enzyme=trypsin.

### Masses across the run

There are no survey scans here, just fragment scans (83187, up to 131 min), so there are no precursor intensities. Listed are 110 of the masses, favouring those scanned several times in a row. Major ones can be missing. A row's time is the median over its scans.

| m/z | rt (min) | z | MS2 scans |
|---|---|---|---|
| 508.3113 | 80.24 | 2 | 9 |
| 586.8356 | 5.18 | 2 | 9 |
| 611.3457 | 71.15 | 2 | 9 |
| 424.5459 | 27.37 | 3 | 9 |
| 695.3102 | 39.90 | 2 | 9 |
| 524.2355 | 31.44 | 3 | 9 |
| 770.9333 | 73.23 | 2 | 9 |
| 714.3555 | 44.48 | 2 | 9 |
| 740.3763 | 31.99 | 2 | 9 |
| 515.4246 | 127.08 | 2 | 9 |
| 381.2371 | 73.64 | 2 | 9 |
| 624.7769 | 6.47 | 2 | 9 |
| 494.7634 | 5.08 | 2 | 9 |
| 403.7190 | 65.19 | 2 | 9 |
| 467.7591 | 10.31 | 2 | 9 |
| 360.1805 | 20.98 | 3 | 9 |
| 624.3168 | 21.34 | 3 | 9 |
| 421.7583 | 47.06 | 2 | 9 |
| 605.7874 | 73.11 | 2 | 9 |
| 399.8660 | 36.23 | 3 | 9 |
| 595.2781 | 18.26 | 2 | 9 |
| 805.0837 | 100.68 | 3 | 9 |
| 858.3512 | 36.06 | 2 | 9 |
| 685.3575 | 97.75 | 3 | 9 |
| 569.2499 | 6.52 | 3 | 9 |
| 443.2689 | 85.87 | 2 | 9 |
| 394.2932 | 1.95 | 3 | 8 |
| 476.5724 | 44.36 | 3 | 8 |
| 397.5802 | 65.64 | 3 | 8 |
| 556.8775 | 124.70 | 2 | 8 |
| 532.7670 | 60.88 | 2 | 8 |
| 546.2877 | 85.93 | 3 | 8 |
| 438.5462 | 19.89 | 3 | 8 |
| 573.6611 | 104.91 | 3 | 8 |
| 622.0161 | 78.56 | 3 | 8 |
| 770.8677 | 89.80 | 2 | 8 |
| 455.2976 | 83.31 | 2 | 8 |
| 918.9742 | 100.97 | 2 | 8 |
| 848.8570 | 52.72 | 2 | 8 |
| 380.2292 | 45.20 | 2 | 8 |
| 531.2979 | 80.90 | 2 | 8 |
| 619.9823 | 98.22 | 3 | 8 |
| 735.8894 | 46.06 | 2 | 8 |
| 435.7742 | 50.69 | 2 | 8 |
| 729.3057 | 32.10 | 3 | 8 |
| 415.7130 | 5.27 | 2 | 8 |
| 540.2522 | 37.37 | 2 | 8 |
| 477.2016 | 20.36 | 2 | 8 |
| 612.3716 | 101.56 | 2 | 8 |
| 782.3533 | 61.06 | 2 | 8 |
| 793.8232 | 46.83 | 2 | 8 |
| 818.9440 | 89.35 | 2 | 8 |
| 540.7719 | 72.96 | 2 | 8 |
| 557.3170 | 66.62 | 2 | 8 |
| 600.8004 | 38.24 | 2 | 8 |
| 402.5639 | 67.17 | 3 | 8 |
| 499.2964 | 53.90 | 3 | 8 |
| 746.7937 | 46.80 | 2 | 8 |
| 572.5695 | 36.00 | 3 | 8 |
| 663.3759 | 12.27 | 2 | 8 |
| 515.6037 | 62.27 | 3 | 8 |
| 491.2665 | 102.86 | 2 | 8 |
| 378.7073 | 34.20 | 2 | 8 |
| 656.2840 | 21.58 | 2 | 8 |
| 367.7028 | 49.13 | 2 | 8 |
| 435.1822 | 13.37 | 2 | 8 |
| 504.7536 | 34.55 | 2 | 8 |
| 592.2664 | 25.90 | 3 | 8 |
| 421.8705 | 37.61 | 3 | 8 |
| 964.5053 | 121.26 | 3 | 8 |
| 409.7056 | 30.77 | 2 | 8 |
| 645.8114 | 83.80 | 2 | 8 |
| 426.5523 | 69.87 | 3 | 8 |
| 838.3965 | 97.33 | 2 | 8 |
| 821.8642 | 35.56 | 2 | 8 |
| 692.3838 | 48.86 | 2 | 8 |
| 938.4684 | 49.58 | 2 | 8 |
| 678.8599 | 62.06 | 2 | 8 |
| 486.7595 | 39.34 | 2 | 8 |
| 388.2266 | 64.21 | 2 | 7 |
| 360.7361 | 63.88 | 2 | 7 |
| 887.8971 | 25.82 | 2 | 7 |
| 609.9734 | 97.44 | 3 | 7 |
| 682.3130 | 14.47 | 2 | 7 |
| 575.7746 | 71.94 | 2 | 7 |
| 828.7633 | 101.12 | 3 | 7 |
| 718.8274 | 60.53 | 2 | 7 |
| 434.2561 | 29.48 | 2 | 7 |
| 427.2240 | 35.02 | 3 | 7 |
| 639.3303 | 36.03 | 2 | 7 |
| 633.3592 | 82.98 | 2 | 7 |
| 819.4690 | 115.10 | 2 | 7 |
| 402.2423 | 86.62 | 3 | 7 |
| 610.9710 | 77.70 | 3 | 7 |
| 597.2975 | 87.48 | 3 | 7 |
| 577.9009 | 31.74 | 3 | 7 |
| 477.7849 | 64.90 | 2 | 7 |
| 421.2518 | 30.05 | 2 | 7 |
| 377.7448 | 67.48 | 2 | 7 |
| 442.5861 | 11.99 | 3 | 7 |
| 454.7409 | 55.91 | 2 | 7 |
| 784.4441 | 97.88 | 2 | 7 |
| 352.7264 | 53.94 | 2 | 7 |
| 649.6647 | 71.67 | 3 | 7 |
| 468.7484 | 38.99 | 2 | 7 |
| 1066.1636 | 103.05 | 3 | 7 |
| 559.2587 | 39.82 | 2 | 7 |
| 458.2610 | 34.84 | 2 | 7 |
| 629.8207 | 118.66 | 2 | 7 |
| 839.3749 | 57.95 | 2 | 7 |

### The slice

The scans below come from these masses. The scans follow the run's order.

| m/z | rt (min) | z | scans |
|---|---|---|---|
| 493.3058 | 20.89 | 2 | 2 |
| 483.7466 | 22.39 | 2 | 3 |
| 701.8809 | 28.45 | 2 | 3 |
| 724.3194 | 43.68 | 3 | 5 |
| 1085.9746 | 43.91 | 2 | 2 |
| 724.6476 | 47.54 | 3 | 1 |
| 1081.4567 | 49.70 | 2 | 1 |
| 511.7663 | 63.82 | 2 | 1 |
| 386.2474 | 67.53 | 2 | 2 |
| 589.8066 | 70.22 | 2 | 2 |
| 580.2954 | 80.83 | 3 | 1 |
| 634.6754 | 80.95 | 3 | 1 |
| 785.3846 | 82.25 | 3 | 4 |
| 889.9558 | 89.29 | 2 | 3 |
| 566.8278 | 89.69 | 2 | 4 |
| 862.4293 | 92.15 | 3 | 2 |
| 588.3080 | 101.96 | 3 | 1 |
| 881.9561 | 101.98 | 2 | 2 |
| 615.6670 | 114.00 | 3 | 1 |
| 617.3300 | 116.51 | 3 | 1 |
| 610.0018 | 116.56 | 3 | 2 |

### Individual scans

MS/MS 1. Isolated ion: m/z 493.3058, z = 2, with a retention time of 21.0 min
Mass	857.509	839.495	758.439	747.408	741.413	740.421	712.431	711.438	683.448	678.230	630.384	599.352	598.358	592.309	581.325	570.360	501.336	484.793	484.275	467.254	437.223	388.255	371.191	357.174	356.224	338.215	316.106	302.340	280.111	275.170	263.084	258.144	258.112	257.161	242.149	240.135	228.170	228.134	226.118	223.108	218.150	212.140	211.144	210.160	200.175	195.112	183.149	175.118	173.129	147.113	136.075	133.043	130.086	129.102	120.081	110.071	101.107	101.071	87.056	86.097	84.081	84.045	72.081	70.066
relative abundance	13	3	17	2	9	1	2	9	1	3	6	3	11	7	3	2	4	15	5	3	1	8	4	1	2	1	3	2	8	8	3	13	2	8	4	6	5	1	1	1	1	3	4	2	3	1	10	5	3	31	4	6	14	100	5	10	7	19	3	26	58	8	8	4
What each peak is:
mz,ion
147.11,y1 +K
275.17,y2 +Q
388.26,y3 +L
501.34,y4 +I
630.38,y5 +E
758.44,y6 +Q
857.51,y7 +V
228.17,b2 +KV
356.22,b3 +Q
598.36,b5 +EI
711.44,b6 +L
839.50,b7 +Q
129.10,y1-H2O
130.09,y1-NH3
257.16,y2-H2O
258.14,y2-NH3
740.42,y6-H2O
741.41,y6-NH3
210.16,b2-H2O
211.14,b2-NH3
338.22,b3-H2O
467.25,b4-H2O
581.33,b5-NH3
101.11,a1
200.18,a2
570.36,a5
683.45,a6
484.79,prec-NH3²⁺
228.13,int VQ
242.15,int LQ
357.17,int VQE
371.19,int QEI
484.28,int QEIL
72.08,V immonium
84.05,E-H2O immonium
84.08,K-NH3 immonium
86.10,L/I immonium
101.07,Q immonium
Candidates:
- KVQEILQK | almost certain

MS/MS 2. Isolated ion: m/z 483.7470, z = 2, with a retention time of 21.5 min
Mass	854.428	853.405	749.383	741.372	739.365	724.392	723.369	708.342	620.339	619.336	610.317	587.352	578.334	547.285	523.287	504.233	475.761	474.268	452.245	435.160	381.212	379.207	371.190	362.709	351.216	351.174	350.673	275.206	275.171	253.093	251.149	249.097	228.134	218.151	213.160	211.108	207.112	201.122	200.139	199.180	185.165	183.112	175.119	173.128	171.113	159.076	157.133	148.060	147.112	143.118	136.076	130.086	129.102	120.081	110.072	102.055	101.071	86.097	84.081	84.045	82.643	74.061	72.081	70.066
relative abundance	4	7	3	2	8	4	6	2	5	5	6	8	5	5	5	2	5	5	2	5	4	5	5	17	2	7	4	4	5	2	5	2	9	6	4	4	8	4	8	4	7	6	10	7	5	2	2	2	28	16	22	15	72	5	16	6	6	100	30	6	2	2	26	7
What each peak is:
mz,ion
147.11,y1 +K
218.15,y2 +A
381.21,y3 +Y
452.25,y4 +A
523.29,y5 +A
610.32,y6 +S
739.37,y7 +E
853.41,y8 +N
228.13,b2 +IN
129.10,y1-H2O
130.09,y1-NH3
201.12,y2-NH3
211.11,b2-NH3
200.14,a2
84.05,E-H2O immonium
84.08,K-NH3 immonium
86.10,L/I immonium
102.06,E immonium
136.08,Y immonium
Candidates:
- INESAAYAK | almost certain

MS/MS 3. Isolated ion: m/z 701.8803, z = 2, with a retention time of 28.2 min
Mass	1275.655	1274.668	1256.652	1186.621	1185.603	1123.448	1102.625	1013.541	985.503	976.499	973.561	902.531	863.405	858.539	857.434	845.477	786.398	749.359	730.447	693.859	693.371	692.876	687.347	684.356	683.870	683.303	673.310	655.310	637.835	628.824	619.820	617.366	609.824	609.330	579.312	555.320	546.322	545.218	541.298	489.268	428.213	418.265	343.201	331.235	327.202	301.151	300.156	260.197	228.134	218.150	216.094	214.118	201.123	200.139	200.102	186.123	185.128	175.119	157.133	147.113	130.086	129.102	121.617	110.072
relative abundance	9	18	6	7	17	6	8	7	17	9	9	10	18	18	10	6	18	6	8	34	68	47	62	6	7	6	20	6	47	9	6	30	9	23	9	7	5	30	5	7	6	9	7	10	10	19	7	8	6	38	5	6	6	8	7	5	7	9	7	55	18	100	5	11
What each peak is:
mz,ion
147.11,y1 +K
218.15,y2 +A
331.24,y3 +L
418.27,y4 +S
546.32,y5 +Q
617.37,y6 +A
730.45,y7 +I
858.54,y8 +K
973.56,y9 +D
1102.63,y10 +E
609.33,y11²⁺ +D
1274.67,y12 +G
637.84,y12²⁺
186.12,b2 +KG
301.15,b3 +D
545.22,b5 +ED
673.31,b6 +K
786.40,b7 +I
857.43,b8 +A
985.50,b9 +Q
1185.60,b11 +SL
1256.65,b12 +A
628.82,b12²⁺
129.10,y1-H2O
130.09,y1-NH3
200.14,y2-H2O
201.12,y2-NH3
655.31,b6-H2O
619.82,b12-H2O²⁺
692.88,prec-H2O²⁺
693.37,prec-NH3²⁺
157.13,int IA-CO
185.13,int IA
200.10,int AQ
Candidates:
- KGDEDKIAQSLAK | almost certain

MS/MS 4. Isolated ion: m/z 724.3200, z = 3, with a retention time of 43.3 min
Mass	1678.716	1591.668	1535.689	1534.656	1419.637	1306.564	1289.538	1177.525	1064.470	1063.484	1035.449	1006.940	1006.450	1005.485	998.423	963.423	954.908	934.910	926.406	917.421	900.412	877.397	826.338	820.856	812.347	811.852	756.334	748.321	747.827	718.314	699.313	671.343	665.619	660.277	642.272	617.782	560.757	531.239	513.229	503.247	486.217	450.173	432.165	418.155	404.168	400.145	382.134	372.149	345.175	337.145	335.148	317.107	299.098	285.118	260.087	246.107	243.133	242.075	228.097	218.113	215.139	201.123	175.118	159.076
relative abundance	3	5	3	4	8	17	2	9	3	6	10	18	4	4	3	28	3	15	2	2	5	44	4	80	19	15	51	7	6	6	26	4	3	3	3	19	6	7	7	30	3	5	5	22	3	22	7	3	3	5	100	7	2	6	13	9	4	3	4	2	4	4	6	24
What each peak is:
mz,ion
175.12,y1 +R
335.15,y2 +C[Carbamidomethyl]
450.17,y3 +D
1005.49,y8
503.25,y8²⁺
560.76,y9²⁺ +D
617.78,y10²⁺ +N
699.31,y11²⁺ +Y
756.33,y12²⁺ +N
820.86,y13²⁺ +E
877.40,y14²⁺ +I
934.91,y15²⁺ +D
963.42,y16²⁺ +G
1006.94,y17²⁺ +S
1035.45,y18²⁺ +G
159.08,b2 +TG
246.11,b3 +S
418.16,b5 +GD
531.24,b6 +I
660.28,b7 +E
432.17,y3-H2O
917.42,y7-NH3
747.83,y12-NH3²⁺
811.85,y13-H2O²⁺
812.35,y13-NH3²⁺
954.91,y16-NH3²⁺
998.42,y17-NH3²⁺
228.10,b3-H2O
285.12,b4-H2O
400.15,b5-H2O
513.23,b6-H2O
642.27,b7-H2O
218.11,a3
718.31,prec-H2O³⁺
215.14,int IE-CO
242.08,int SGD-H2O
243.13,int IE
260.09,int SGD
317.11,int GSGD
Candidates:
- TGSGDIENYNDATQVRDC[Carbamidomethyl]R | almost certain

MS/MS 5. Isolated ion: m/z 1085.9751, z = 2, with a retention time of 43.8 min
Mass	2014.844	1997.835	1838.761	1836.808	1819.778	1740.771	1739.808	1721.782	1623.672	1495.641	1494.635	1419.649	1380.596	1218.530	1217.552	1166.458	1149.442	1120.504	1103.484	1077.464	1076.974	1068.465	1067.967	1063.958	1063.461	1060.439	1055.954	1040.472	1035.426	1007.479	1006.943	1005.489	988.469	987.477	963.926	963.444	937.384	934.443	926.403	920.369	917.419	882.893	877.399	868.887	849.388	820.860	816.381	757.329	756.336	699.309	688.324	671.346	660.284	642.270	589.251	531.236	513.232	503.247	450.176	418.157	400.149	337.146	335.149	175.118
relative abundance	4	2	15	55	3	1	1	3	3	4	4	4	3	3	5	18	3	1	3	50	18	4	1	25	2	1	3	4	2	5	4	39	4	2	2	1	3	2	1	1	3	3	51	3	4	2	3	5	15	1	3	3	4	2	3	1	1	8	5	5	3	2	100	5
The same neutral mass as scan 4, at another charge and at about the same time. Shared peaks include scan 4's y2, y3, y8, y11²⁺, y12²⁺, y13²⁺, y14²⁺ and y17²⁺.
What each peak is:
mz,ion
175.12,y1 +R
335.15,y2 +C[Carbamidomethyl]
450.18,y3 +D
934.44,y7
1005.49,y8 +A
1120.50,y9 +D
699.31,y11²⁺ +YN
756.34,y12²⁺ +N
820.86,y13²⁺ +E
877.40,y14²⁺ +I
1006.94,y17²⁺ +SGD
418.16,b5
531.24,b6 +I
660.28,b7 +E
937.38,b9 +NY
1166.46,b11 +ND
1721.78,b16
1836.81,b17 +D
589.25,y4-NH3
688.32,y5-NH3
816.38,y6-NH3
917.42,y7-NH3
987.48,y8-H2O
988.47,y8-NH3
1103.48,y9-NH3
1217.55,y10-NH3
1380.60,y11-NH3
1494.64,y12-NH3
1623.67,y13-NH3
868.89,y14-NH3²⁺
926.40,y15-NH3²⁺
400.15,b5-H2O
513.23,b6-H2O
642.27,b7-H2O
920.37,b9-NH3
1149.44,b11-NH3
1819.78,b17-NH3
503.25,a6
1076.97,prec-H2O²⁺
1077.46,prec-NH3²⁺
1495.64,y12-NH3 13C
Candidates:
- TGSGDIENYNDATQVRDC[Carbamidomethyl]R | almost certain

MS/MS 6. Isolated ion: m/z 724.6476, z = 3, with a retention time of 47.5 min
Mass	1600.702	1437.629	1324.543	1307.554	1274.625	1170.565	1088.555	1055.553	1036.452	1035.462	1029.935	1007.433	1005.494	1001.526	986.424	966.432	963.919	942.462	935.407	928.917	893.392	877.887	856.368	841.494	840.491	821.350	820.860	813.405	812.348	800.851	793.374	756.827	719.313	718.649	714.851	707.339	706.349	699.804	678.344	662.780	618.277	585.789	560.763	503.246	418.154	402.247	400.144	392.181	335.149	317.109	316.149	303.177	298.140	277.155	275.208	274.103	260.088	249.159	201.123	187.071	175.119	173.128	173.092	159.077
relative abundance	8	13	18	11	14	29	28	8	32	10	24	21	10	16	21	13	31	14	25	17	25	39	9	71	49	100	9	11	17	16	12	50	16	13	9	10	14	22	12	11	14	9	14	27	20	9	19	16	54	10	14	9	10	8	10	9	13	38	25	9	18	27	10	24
Relative to scan 4, this peptide measures about 0.98 Da heavier. Shared peaks include scan 4's b2, b5, y1, y2, y8, y8²⁺ and y9²⁺. Moved by the same mass, divided by the ion's charge: scan 4's y10²⁺ to 618.28, y11²⁺ to 699.80, y12²⁺ to 756.83, y13²⁺ to 821.35, y14²⁺ to 877.89.
What each peak is:
mz,ion
175.12,y1 +R
335.15,y2 +C[Carbamidomethyl]
1005.49,y8
503.25,y8²⁺
560.76,y9²⁺ +D
618.28,y10²⁺ +N[Deamidated]
699.80,y11²⁺ +Y
756.83,y12²⁺ +N
821.35,y13²⁺ +E
877.89,y14²⁺ +I
935.41,y15²⁺ +D
963.92,y16²⁺ +G
1007.43,y17²⁺ +S
159.08,b2 +TG
418.15,b5 +SGD
812.35,y13-H2O²⁺
400.14,b5-H2O
718.65,prec-H2O³⁺
173.09,int AT
187.07,int DA
260.09,int SGD
317.11,int GSGD
Candidates:
- TGSGDIENYN[Deamidated]DATQVRDC[Carbamidomethyl]R | highly likely

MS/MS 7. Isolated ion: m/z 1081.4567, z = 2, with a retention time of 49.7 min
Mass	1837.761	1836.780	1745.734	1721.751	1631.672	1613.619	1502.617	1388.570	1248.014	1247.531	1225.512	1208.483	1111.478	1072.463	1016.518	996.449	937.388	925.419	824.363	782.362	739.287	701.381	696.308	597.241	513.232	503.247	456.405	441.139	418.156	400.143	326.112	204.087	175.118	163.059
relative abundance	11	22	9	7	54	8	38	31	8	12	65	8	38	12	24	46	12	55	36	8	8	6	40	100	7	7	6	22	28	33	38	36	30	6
Relative to scan 5, the neutral mass is about 9.04 Da lighter. The peaks in common include that scan's b5, b9, b16, b17 and y1. Shifted by that mass: scan 5's y2 to 326.11, y3 to 441.14, y7 to 925.42, y8 to 996.45, y9 to 1111.48.
What each peak is:
mz,ion
175.12,y1 +R
326.11,y2 +C[Trioxidation]
441.14,y3 +D
597.24,y4 +R
696.31,y5 +V
824.36,y6 +Q
925.42,y7 +T
996.45,y8 +A
1111.48,y9 +D
1225.51,y10 +N
1388.57,y11 +Y
1502.62,y12 +N
1631.67,y13 +E
418.16,b5
937.39,b9
1721.75,b16
1836.78,b17 +D
1208.48,y10-NH3
400.14,b5-H2O
513.23,b6-H2O
1072.46,prec-H2O²⁺
Candidates:
- TGSGDIENYNDATQVRDC[Trioxidation]R | highly likely

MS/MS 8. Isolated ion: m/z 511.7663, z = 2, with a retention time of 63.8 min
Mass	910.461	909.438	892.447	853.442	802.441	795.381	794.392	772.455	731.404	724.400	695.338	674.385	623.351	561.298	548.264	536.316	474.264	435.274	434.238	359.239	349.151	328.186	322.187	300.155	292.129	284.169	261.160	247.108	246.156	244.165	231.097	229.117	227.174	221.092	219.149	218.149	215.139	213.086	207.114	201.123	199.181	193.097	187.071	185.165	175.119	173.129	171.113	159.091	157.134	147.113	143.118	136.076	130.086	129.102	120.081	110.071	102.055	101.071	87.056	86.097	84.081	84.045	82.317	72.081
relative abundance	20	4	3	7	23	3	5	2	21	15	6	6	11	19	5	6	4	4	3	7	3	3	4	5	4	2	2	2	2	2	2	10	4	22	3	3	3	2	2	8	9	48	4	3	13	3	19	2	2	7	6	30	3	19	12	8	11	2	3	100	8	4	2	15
What each peak is:
mz,ion
175.12,y1 +R
246.16,y2 +A
359.24,y3 +L
474.26,y4 +D
561.30,y5 +S
674.39,y6 +L
731.40,y7 +G
802.44,y8 +A
221.09,b2 +GY
292.13,b3 +A
349.15,b4 +G
193.10,a2
173.13,int LS-CO
201.12,int LS
229.12,int DL
86.10,L/I immonium
136.08,Y immonium
Candidates:
- GYAGLSDLAR | almost certain
Likely also present: LGETSTLFR (2+, m/z 512.28): b2 171.11, b3 300.16, y2 322.19, y3 435.27, y4 536.32, y5 623.35, y6 724.40, y7 853.44, y8 910.46

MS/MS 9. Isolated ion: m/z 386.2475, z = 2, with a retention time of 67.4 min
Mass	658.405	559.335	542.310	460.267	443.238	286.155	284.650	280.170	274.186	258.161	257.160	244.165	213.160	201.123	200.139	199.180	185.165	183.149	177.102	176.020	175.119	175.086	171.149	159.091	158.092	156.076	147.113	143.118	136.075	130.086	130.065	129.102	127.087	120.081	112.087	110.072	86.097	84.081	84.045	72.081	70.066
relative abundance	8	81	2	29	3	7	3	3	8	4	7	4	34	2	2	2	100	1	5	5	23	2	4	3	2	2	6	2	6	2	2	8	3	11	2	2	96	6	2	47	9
What each peak is: -
Candidates: unknown

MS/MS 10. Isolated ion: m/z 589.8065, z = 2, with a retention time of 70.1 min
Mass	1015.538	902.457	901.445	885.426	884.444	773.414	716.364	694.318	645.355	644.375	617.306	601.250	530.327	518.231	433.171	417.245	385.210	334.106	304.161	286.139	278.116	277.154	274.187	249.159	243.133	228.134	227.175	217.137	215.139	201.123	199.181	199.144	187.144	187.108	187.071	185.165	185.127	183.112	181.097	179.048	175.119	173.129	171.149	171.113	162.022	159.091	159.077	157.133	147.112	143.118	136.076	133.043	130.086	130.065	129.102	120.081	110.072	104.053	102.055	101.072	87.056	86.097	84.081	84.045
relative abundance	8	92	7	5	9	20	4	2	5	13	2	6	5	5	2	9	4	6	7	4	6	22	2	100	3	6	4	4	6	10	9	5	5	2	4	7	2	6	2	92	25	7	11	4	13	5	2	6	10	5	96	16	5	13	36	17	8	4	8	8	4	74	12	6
What each peak is:
mz,ion
175.12,y1 +R
304.16,y2 +E
417.25,y3 +L
530.33,y4 +L
644.38,y5 +N
773.41,y6 +E
902.46,y7 +E
1015.54,y8 +I
277.15,b2 +YI
884.44,y7-H2O
885.43,y7-NH3
249.16,a2
199.18,int LL-CO
215.14,int IE-CO
227.18,int LL
228.13,int NL
243.13,int IE
84.05,E-H2O immonium
86.10,L/I immonium
87.06,N immonium
102.06,E immonium
136.08,Y immonium
Candidates:
- YIEENLLER | almost certain

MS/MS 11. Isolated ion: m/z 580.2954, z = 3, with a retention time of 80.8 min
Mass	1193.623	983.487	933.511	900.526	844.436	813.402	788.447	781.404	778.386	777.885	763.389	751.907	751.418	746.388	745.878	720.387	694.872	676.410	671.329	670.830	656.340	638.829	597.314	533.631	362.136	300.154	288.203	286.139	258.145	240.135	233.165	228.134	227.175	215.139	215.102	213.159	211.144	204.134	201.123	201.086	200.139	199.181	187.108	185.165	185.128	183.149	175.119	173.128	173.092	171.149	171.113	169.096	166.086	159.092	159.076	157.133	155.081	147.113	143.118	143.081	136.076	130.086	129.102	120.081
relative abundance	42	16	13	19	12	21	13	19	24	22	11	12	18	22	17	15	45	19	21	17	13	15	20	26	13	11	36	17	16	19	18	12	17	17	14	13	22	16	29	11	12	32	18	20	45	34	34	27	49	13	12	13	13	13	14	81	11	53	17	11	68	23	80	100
What each peak is:
mz,ion
147.11,y1 +K
983.49,y8
1193.62,y10 +PI
597.31,y10²⁺
670.83,y11²⁺ +M[Oxidation]
777.89,y13²⁺ +DV
813.40,y14²⁺ +A
185.13,b2 +LA
300.15,b3 +D
129.10,y1-H2O
130.09,y1-NH3
745.88,y13-CH4SO²⁺
781.40,y14-CH4SO²⁺
157.13,a2
286.14,int ADV
362.14,int DVM[Oxidation]
136.08,Y immonium
671.33,y11²⁺ 13C
778.39,y13²⁺ 13C
Candidates:
- LADVM[Oxidation]PIDKAVEYMK | almost certain

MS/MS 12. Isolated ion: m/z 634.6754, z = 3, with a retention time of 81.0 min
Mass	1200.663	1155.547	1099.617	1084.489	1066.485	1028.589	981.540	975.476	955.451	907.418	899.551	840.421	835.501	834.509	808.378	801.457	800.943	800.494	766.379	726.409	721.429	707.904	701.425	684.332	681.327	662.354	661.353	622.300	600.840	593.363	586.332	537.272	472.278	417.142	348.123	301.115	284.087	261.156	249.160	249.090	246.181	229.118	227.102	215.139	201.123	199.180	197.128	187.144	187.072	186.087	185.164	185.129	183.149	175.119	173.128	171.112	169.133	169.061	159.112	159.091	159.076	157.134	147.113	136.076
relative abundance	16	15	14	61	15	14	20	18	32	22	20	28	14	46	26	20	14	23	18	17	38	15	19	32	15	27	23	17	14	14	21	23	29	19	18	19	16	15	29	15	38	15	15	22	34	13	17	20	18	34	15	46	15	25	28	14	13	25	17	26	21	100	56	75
What each peak is:
mz,ion
147.11,y1 +K
246.18,y2 +V
472.28,y4 +PE
701.43,y6 +TK
800.49,y7 +V
899.55,y8 +V
1028.59,y9 +E
1099.62,y10 +A
1200.66,y11 +T
600.84,y11²⁺
707.90,y13²⁺ +TL
800.94,y14²⁺ +W
186.09,b2 +GQ
301.12,b3 +D
169.06,b2-NH3
284.09,b3-NH3
1084.49,b10-NH3
159.09,W immonium
Candidates:
- GQDWTLTAEVVTKPEVK selected as M+1 | almost certain

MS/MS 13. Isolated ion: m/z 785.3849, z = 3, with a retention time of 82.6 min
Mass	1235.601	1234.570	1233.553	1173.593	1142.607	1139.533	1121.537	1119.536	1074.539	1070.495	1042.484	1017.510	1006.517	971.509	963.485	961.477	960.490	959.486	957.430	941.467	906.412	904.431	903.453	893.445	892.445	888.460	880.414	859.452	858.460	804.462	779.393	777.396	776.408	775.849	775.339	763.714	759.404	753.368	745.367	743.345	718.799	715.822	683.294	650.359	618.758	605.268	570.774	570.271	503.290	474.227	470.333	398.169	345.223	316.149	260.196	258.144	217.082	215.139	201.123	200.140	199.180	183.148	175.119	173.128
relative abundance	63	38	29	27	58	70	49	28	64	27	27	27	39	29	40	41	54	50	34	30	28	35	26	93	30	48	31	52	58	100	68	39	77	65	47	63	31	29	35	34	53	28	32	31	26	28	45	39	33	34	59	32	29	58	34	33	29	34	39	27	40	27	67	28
What each peak is:
mz,ion
260.20,y2 +LK
470.33,y4 +PL
759.40,y6 +C[Carbamidomethyl]E
888.46,y7 +E
959.49,y8 +A
1119.54,y9 +C[Carbamidomethyl]
1233.55,y10 +N
215.14,b2 +LT
745.37,b7
858.46,b8 +I
941.47,y8-H2O
960.49,y8 13C
Candidates:
- LTDKADTILM[Oxidation]NC[Carbamidomethyl]AEC[Carbamidomethyl]EPLLK selected as M+3 | almost certain

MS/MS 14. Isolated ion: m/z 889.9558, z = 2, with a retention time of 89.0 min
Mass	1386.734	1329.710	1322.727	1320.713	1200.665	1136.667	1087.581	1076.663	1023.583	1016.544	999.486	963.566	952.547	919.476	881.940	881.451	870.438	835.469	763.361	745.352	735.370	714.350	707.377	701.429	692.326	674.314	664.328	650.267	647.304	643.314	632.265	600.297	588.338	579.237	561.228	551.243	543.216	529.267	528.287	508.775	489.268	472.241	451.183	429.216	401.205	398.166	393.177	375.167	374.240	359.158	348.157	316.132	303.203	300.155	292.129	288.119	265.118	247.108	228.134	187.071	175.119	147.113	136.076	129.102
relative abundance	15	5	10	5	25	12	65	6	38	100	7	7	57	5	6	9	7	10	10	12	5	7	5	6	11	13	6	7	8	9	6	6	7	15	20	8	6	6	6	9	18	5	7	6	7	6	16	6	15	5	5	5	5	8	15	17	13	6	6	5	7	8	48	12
What each peak is:
mz,ion
147.11,y1 +K
303.20,y3 +GV
374.24,y4 +A
489.27,y5 +D
588.34,y6 +V
1016.54,y10
508.78,y10²⁺
1087.58,y11 +A
1200.67,y12 +I
1329.71,y13 +E
1386.73,y14 +G
292.13,b3 +GAY
393.18,b4 +T
579.24,b6 +GE
692.33,b7 +I
763.36,b8 +A
129.10,y1-H2O
472.24,y5-NH3
952.55,y10-CH4SO
1023.58,y11-CH4SO
1136.67,y12-CH4SO
1322.73,y14-CH4SO
375.17,b4-H2O
561.23,b6-H2O
674.31,b7-H2O
745.35,b8-H2O
551.24,a6
664.33,a7
735.37,a8
187.07,int GE
228.13,int AGV
247.11,int YT-H2O
265.12,int YT
288.12,int TGE
300.16,int GEI
316.13,int PAM[Oxidation]
401.21,int TGEI
429.22,int PAM[Oxidation]L
451.18,int YTGE
528.29,int PAM[Oxidation]LV
643.31,int PAM[Oxidation]LVD
136.08,Y immonium
Candidates:
- GAYTGEIAPAM[Oxidation]LVDAGVK | almost certain

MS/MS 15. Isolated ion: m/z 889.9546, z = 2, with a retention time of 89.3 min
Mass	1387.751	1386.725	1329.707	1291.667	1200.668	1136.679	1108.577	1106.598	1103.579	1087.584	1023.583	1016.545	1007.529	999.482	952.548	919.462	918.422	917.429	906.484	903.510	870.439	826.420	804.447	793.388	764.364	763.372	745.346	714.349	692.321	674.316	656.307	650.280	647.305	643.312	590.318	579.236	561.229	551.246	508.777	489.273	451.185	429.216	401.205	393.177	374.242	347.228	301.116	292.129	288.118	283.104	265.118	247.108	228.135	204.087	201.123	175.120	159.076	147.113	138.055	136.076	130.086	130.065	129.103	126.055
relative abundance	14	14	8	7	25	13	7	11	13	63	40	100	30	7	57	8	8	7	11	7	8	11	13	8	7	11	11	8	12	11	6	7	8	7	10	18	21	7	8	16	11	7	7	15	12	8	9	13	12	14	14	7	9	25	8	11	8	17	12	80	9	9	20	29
Same precursor as scan 14 and at about the same time. Recurring here: that scan's y4, y5, y10, y10²⁺, y11, y12, y13 and y14.
What each peak is:
mz,ion
147.11,y1 +K
374.24,y4 +AGV
489.27,y5 +D
1016.55,y10
508.78,y10²⁺
1087.58,y11 +A
1200.67,y12 +I
1329.71,y13 +E
1386.73,y14 +G
292.13,b3 +GAY
393.18,b4 +T
579.24,b6 +GE
692.32,b7 +I
763.37,b8 +A
129.10,y1-H2O
130.09,y1-NH3
952.55,y10-CH4SO
1023.58,y11-CH4SO
561.23,b6-H2O
674.32,b7-H2O
745.35,b8-H2O
551.25,a6
159.08,int TG
228.14,int AGV
247.11,int YT-H2O
265.12,int YT
288.12,int TGE
401.21,int TGEI
429.22,int PAM[Oxidation]L
451.19,int YTGE
643.31,int PAM[Oxidation]LVD
136.08,Y immonium
Candidates:
- GAYTGEIAPAM[Oxidation]LVDAGVK | more likely than not
- GAYTGEIAP[Oxidation]AMLVDAGVK | less likely
Localization is not certain.

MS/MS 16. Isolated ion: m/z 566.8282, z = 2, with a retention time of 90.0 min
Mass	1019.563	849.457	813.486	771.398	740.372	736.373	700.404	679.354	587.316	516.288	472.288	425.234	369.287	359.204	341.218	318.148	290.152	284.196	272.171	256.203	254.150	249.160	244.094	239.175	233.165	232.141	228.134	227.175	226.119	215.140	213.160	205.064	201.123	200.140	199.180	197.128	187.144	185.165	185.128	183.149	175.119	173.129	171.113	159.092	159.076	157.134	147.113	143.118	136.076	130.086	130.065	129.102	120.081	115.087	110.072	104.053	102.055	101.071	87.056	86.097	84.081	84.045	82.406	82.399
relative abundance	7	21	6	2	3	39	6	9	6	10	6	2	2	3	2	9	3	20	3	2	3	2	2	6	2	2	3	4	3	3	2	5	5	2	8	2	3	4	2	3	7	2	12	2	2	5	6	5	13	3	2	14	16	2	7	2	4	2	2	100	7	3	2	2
What each peak is:
mz,ion
175.12,y1 +R
232.14,y2 +G
516.29,y5 +GNL
679.35,y6 +Y
736.37,y7 +G
849.46,y8 +L
425.23,y8²⁺
1019.56,y10 +GI
171.11,b2 +IG
284.20,b3 +I
771.40,b8-NH3
143.12,a2
256.20,a3
199.18,int IL-CO
200.14,int NL-CO
227.18,int IL
228.13,int NL
341.22,int GILG
86.10,L/I immonium
87.06,N immonium
136.08,Y immonium
Candidates:
- IGILGYGNLGR | almost certain
Likely also present: M[Oxidation]GLILDLSPR (2+, m/z 565.82): b2 205.06, y2 272.17, b3 318.15, y3 359.20, y4 472.29, y5 587.32, y7 813.49

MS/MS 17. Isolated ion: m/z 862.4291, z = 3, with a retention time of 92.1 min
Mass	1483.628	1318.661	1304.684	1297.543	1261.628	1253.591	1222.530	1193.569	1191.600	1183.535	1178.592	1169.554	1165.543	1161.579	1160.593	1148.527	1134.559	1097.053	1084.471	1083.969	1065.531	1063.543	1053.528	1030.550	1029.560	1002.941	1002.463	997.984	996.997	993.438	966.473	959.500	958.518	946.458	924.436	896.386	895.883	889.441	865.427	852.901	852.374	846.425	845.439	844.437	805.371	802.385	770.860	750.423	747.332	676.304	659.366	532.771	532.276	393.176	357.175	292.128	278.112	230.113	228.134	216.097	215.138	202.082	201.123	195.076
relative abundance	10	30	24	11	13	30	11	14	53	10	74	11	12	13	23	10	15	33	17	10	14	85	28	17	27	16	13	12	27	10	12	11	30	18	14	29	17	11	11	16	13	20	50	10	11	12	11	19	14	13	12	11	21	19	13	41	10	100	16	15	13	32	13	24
What each peak is:
mz,ion
750.42,y6
865.43,y7 +D
966.47,y8 +T
1063.54,y9 +P
532.28,y9²⁺
1134.56,y10 +A
1191.60,y11 +G
1304.68,y12 +L
946.46,y17²⁺
997.00,y18²⁺ +T
1053.53,y19²⁺ +L
1097.05,y20²⁺ +S
1178.59,y21²⁺ +Y
230.11,b2 +TQ
393.18,b3 +Y
Candidates:
- TQYSLTDDQTKLGAPTDFEVTVR | almost certain

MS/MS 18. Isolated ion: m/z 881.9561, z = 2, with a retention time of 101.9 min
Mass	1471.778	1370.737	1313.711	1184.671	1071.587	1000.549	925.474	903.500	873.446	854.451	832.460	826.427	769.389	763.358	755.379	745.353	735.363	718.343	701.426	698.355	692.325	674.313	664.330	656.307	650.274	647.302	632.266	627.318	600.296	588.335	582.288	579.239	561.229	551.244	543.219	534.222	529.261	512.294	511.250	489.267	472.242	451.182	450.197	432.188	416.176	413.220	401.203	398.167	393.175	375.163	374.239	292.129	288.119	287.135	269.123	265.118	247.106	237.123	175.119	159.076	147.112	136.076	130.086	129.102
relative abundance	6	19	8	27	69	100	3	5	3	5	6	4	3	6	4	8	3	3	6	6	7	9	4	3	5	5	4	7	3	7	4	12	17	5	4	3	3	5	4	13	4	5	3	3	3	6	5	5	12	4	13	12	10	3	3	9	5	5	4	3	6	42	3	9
Against scan 14, this peptide measures about 16.00 Da lighter. Shared peaks include that scan's b4, b6, b7, b8, y1, y4, y5 and y6. Shifted by that mass: scan 14's y10 to 1000.55, y11 to 1071.59, y12 to 1184.67, y13 to 1313.71, y14 to 1370.74.
What each peak is:
mz,ion
147.11,y1 +K
374.24,y4 +AGV
489.27,y5 +D
588.34,y6 +V
701.43,y7 +L
832.46,y8 +M
903.50,y9 +A
1000.55,y10 +P
1071.59,y11 +A
1184.67,y12 +I
1313.71,y13 +E
1370.74,y14 +G
1471.78,y15 +T
292.13,b3 +GAY
393.18,b4 +T
450.20,b5 +G
579.24,b6 +E
692.33,b7 +I
763.36,b8 +A
129.10,y1-H2O
130.09,y1-NH3
472.24,y5-NH3
375.16,b4-H2O
432.19,b5-H2O
561.23,b6-H2O
674.31,b7-H2O
745.35,b8-H2O
551.24,a6
664.33,a7
735.36,a8
873.45,prec-NH3²⁺
159.08,int TG
237.12,int YT-CO
247.11,int YT-H2O
265.12,int YT
288.12,int TGE
401.20,int TGEI
413.22,int PAML
451.18,int YTGE
627.32,int PAMLVD
136.08,Y immonium
Candidates:
- GAYTGEIAPAMLVDAGVK | almost certain

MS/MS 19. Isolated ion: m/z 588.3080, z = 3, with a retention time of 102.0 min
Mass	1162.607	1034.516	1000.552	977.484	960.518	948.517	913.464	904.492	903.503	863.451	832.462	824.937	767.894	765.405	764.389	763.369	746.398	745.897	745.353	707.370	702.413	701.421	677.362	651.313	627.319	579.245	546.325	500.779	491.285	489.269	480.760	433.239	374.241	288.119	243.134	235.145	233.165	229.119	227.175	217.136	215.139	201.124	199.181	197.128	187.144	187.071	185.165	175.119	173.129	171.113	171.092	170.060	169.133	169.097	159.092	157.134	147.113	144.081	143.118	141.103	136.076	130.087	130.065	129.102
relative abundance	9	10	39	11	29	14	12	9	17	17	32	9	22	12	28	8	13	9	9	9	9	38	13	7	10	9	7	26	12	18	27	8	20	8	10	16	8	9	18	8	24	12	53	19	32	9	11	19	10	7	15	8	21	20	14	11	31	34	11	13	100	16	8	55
The same neutral mass as scan 18, in a different charge state and at about the same time. Recurring here: that scan's b8, y1, y4, y5, y7, y8, y9 and y10.
What each peak is:
mz,ion
147.11,y1 +K
374.24,y4 +AGV
489.27,y5 +D
701.42,y7 +LV
832.46,y8 +M
903.50,y9 +A
1000.55,y10 +P
500.78,y10²⁺
579.25,b6
763.37,b8 +IA
129.10,y1-H2O
130.09,y1-NH3
677.36,y14-NH3²⁺
745.35,b8-H2O
288.12,int TGE
627.32,int PAMLVD
136.08,Y immonium
Candidates:
- GAYTGEIAPAMLVDAGVK | highly likely

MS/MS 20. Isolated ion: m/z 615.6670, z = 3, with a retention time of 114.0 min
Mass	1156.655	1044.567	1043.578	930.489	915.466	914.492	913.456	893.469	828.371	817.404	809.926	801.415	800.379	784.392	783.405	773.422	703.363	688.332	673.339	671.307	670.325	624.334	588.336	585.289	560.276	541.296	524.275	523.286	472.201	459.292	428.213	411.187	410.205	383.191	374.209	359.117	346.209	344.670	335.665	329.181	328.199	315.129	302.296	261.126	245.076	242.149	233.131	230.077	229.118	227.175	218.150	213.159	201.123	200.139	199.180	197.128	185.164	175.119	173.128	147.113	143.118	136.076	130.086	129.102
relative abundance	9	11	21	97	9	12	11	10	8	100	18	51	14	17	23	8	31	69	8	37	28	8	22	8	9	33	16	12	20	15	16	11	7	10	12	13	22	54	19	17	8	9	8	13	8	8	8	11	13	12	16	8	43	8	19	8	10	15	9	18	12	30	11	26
What each peak is:
mz,ion
147.11,y1 +K
218.15,y2 +A
346.21,y3 +Q
459.29,y4 +L
588.34,y5 +E
703.36,y6 +D
817.40,y7 +N
930.49,y8 +I
1043.58,y9 +L
1156.66,y10 +I
315.13,b3 +QAD
428.21,b4 +I
541.30,b5 +I
688.33,b6 +M[Oxidation]
801.42,b7 +I
914.49,b8 +L
129.10,y1-H2O
130.09,y1-NH3
200.14,y2-H2O
201.12,y2-NH3
328.20,y3-H2O
329.18,y3-NH3
800.38,y7-NH3
913.46,y8-NH3
410.21,b4-H2O
411.19,b4-NH3
523.29,b5-H2O
524.28,b5-NH3
624.33,b6-CH4SO
670.33,b6-H2O
671.31,b6-NH3
783.41,b7-H2O
784.39,b7-NH3
773.42,a7
199.18,int II-CO
227.18,int II
229.12,int DI
230.08,int ND
233.13,int IM[Oxidation]-CO
242.15,int LQ
245.08,int DE
261.13,int IM[Oxidation]
359.12,int NDE
374.21,int IIM[Oxidation]
472.20,int INDE
Candidates:
- QADIIM[Oxidation]ILINDELQAK selected as M+1 | almost certain

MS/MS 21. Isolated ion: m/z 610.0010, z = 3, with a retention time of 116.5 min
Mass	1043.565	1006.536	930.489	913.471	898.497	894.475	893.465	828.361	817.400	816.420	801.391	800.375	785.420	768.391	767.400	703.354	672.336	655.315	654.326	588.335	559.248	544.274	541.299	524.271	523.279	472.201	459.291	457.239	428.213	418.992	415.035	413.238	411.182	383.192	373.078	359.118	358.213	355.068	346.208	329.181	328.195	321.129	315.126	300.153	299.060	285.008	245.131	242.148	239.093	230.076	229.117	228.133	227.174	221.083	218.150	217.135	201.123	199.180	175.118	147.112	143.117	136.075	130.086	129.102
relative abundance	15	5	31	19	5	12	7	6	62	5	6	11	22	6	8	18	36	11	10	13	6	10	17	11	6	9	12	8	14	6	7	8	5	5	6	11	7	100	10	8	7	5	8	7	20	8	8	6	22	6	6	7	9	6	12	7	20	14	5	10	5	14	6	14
What each peak is:
mz,ion
147.11,y1 +K
218.15,y2 +A
346.21,y3 +Q
459.29,y4 +L
588.34,y5 +E
703.35,y6 +D
817.40,y7 +N
930.49,y8 +I
1043.57,y9 +L
315.13,b3 +QAD
428.21,b4 +I
541.30,b5 +I
672.34,b6 +M
785.42,b7 +I
898.50,b8 +L
129.10,y1-H2O
130.09,y1-NH3
201.12,y2-NH3
328.20,y3-H2O
329.18,y3-NH3
800.38,y7-NH3
913.47,y8-NH3
457.24,y8-NH3²⁺
411.18,b4-NH3
523.28,b5-H2O
524.27,b5-NH3
654.33,b6-H2O
655.32,b6-NH3
767.40,b7-H2O
768.39,b7-NH3
199.18,int II-CO
217.14,int IM-CO
227.17,int II
228.13,int IN
229.12,int DI
230.08,int ND
242.15,int LQ
245.13,int IM
300.15,int ADI
358.21,int IIM
359.12,int NDE
413.24,int ADII
472.20,int INDE
Candidates:
- QADIIMILINDELQAK | almost certain

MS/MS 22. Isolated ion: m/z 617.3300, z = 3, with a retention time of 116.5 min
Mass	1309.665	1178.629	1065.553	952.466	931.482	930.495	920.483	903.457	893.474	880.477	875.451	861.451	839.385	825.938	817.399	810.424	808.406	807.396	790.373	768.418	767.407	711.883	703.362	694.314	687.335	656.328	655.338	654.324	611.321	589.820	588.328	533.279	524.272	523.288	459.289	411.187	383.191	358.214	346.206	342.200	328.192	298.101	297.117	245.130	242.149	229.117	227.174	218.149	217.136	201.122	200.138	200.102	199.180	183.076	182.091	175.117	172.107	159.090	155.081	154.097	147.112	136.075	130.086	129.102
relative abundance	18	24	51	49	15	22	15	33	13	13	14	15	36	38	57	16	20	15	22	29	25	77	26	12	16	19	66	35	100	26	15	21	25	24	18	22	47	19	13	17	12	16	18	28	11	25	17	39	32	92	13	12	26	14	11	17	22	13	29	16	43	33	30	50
Compared with scan 21, this peptide measures about 21.99 Da heavier. Recurring here: that scan's y1, y2, y3, y4 and y5. Shifted by that mass: scan 21's y7 to 839.39, y8 to 952.47, y9 to 1065.55.
What each peak is:
mz,ion
147.11,y1 +K
218.15,y2 +A
346.21,y3 +Q
459.29,y4 +L
588.33,y5 +E
839.39,y7 +ND[Cation:Na]
952.47,y8 +I
1065.55,y9 +L
533.28,y9²⁺
1178.63,y10 +I
589.82,y10²⁺
1309.67,y11 +M
655.34,y11²⁺
711.88,y12²⁺ +I
768.42,y13²⁺ +I
825.94,y14²⁺ +D
861.45,y15²⁺ +A
200.10,b2 +QA
129.10,y1-H2O
130.09,y1-NH3
200.14,y2-H2O
201.12,y2-NH3
703.36,y12-NH3²⁺
182.09,b2-H2O
183.08,b2-NH3
297.12,b3-H2O
298.10,b3-NH3
411.19,b4-NH3
523.29,b5-H2O
524.27,b5-NH3
654.32,b6-H2O
767.41,b7-H2O
880.48,b8-H2O
172.11,a2
611.32,prec-H2O³⁺
199.18,int II-CO
217.14,int IM-CO
227.17,int II
229.12,int DI
242.15,int LQ
245.13,int IM
342.20,int DII
358.21,int IIM
Candidates:
- QADIIMILINDELQAK plus a sodium ion in place of a proton (+21.982 Da), site not determined | highly likely

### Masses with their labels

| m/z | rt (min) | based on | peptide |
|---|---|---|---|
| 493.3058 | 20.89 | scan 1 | KVQEILQK |
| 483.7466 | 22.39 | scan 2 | INESAAYAK |
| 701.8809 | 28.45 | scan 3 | KGDEDKIAQSLAK |
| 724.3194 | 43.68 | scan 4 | TGSGDIENYNDATQVRDC[Carbamidomethyl]R |
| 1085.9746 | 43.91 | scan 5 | TGSGDIENYNDATQVRDC[Carbamidomethyl]R |
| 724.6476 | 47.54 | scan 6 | TGSGDIENYN[Deamidated]DATQVRDC[Carbamidomethyl]R |
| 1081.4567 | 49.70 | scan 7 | TGSGDIENYNDATQVRDC[Trioxidation]R |
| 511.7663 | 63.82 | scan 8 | GYAGLSDLAR |
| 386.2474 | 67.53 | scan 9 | unknown |
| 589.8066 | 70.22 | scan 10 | YIEENLLER |
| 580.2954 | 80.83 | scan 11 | LADVM[Oxidation]PIDKAVEYMK |
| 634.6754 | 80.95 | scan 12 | GQDWTLTAEVVTKPEVK selected as M+1 |
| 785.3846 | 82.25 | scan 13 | LTDKADTILM[Oxidation]NC[Carbamidomethyl]AEC[Carbamidomethyl]EPLLK selected as M+3 |
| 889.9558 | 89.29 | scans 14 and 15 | GAYTGEIAPAM[Oxidation]LVDAGVK |
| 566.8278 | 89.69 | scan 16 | IGILGYGNLGR |
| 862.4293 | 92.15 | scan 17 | TQYSLTDDQTKLGAPTDFEVTVR |
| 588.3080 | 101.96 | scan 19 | GAYTGEIAPAMLVDAGVK |
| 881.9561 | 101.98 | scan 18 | GAYTGEIAPAMLVDAGVK |
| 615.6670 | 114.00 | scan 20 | QADIIM[Oxidation]ILINDELQAK selected as M+1 |
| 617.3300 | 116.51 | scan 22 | QADIIMILINDELQAK with a sodium ion in place of a proton (+21.982 Da) (unlocalised) |
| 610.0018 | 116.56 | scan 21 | QADIIMILINDELQAK |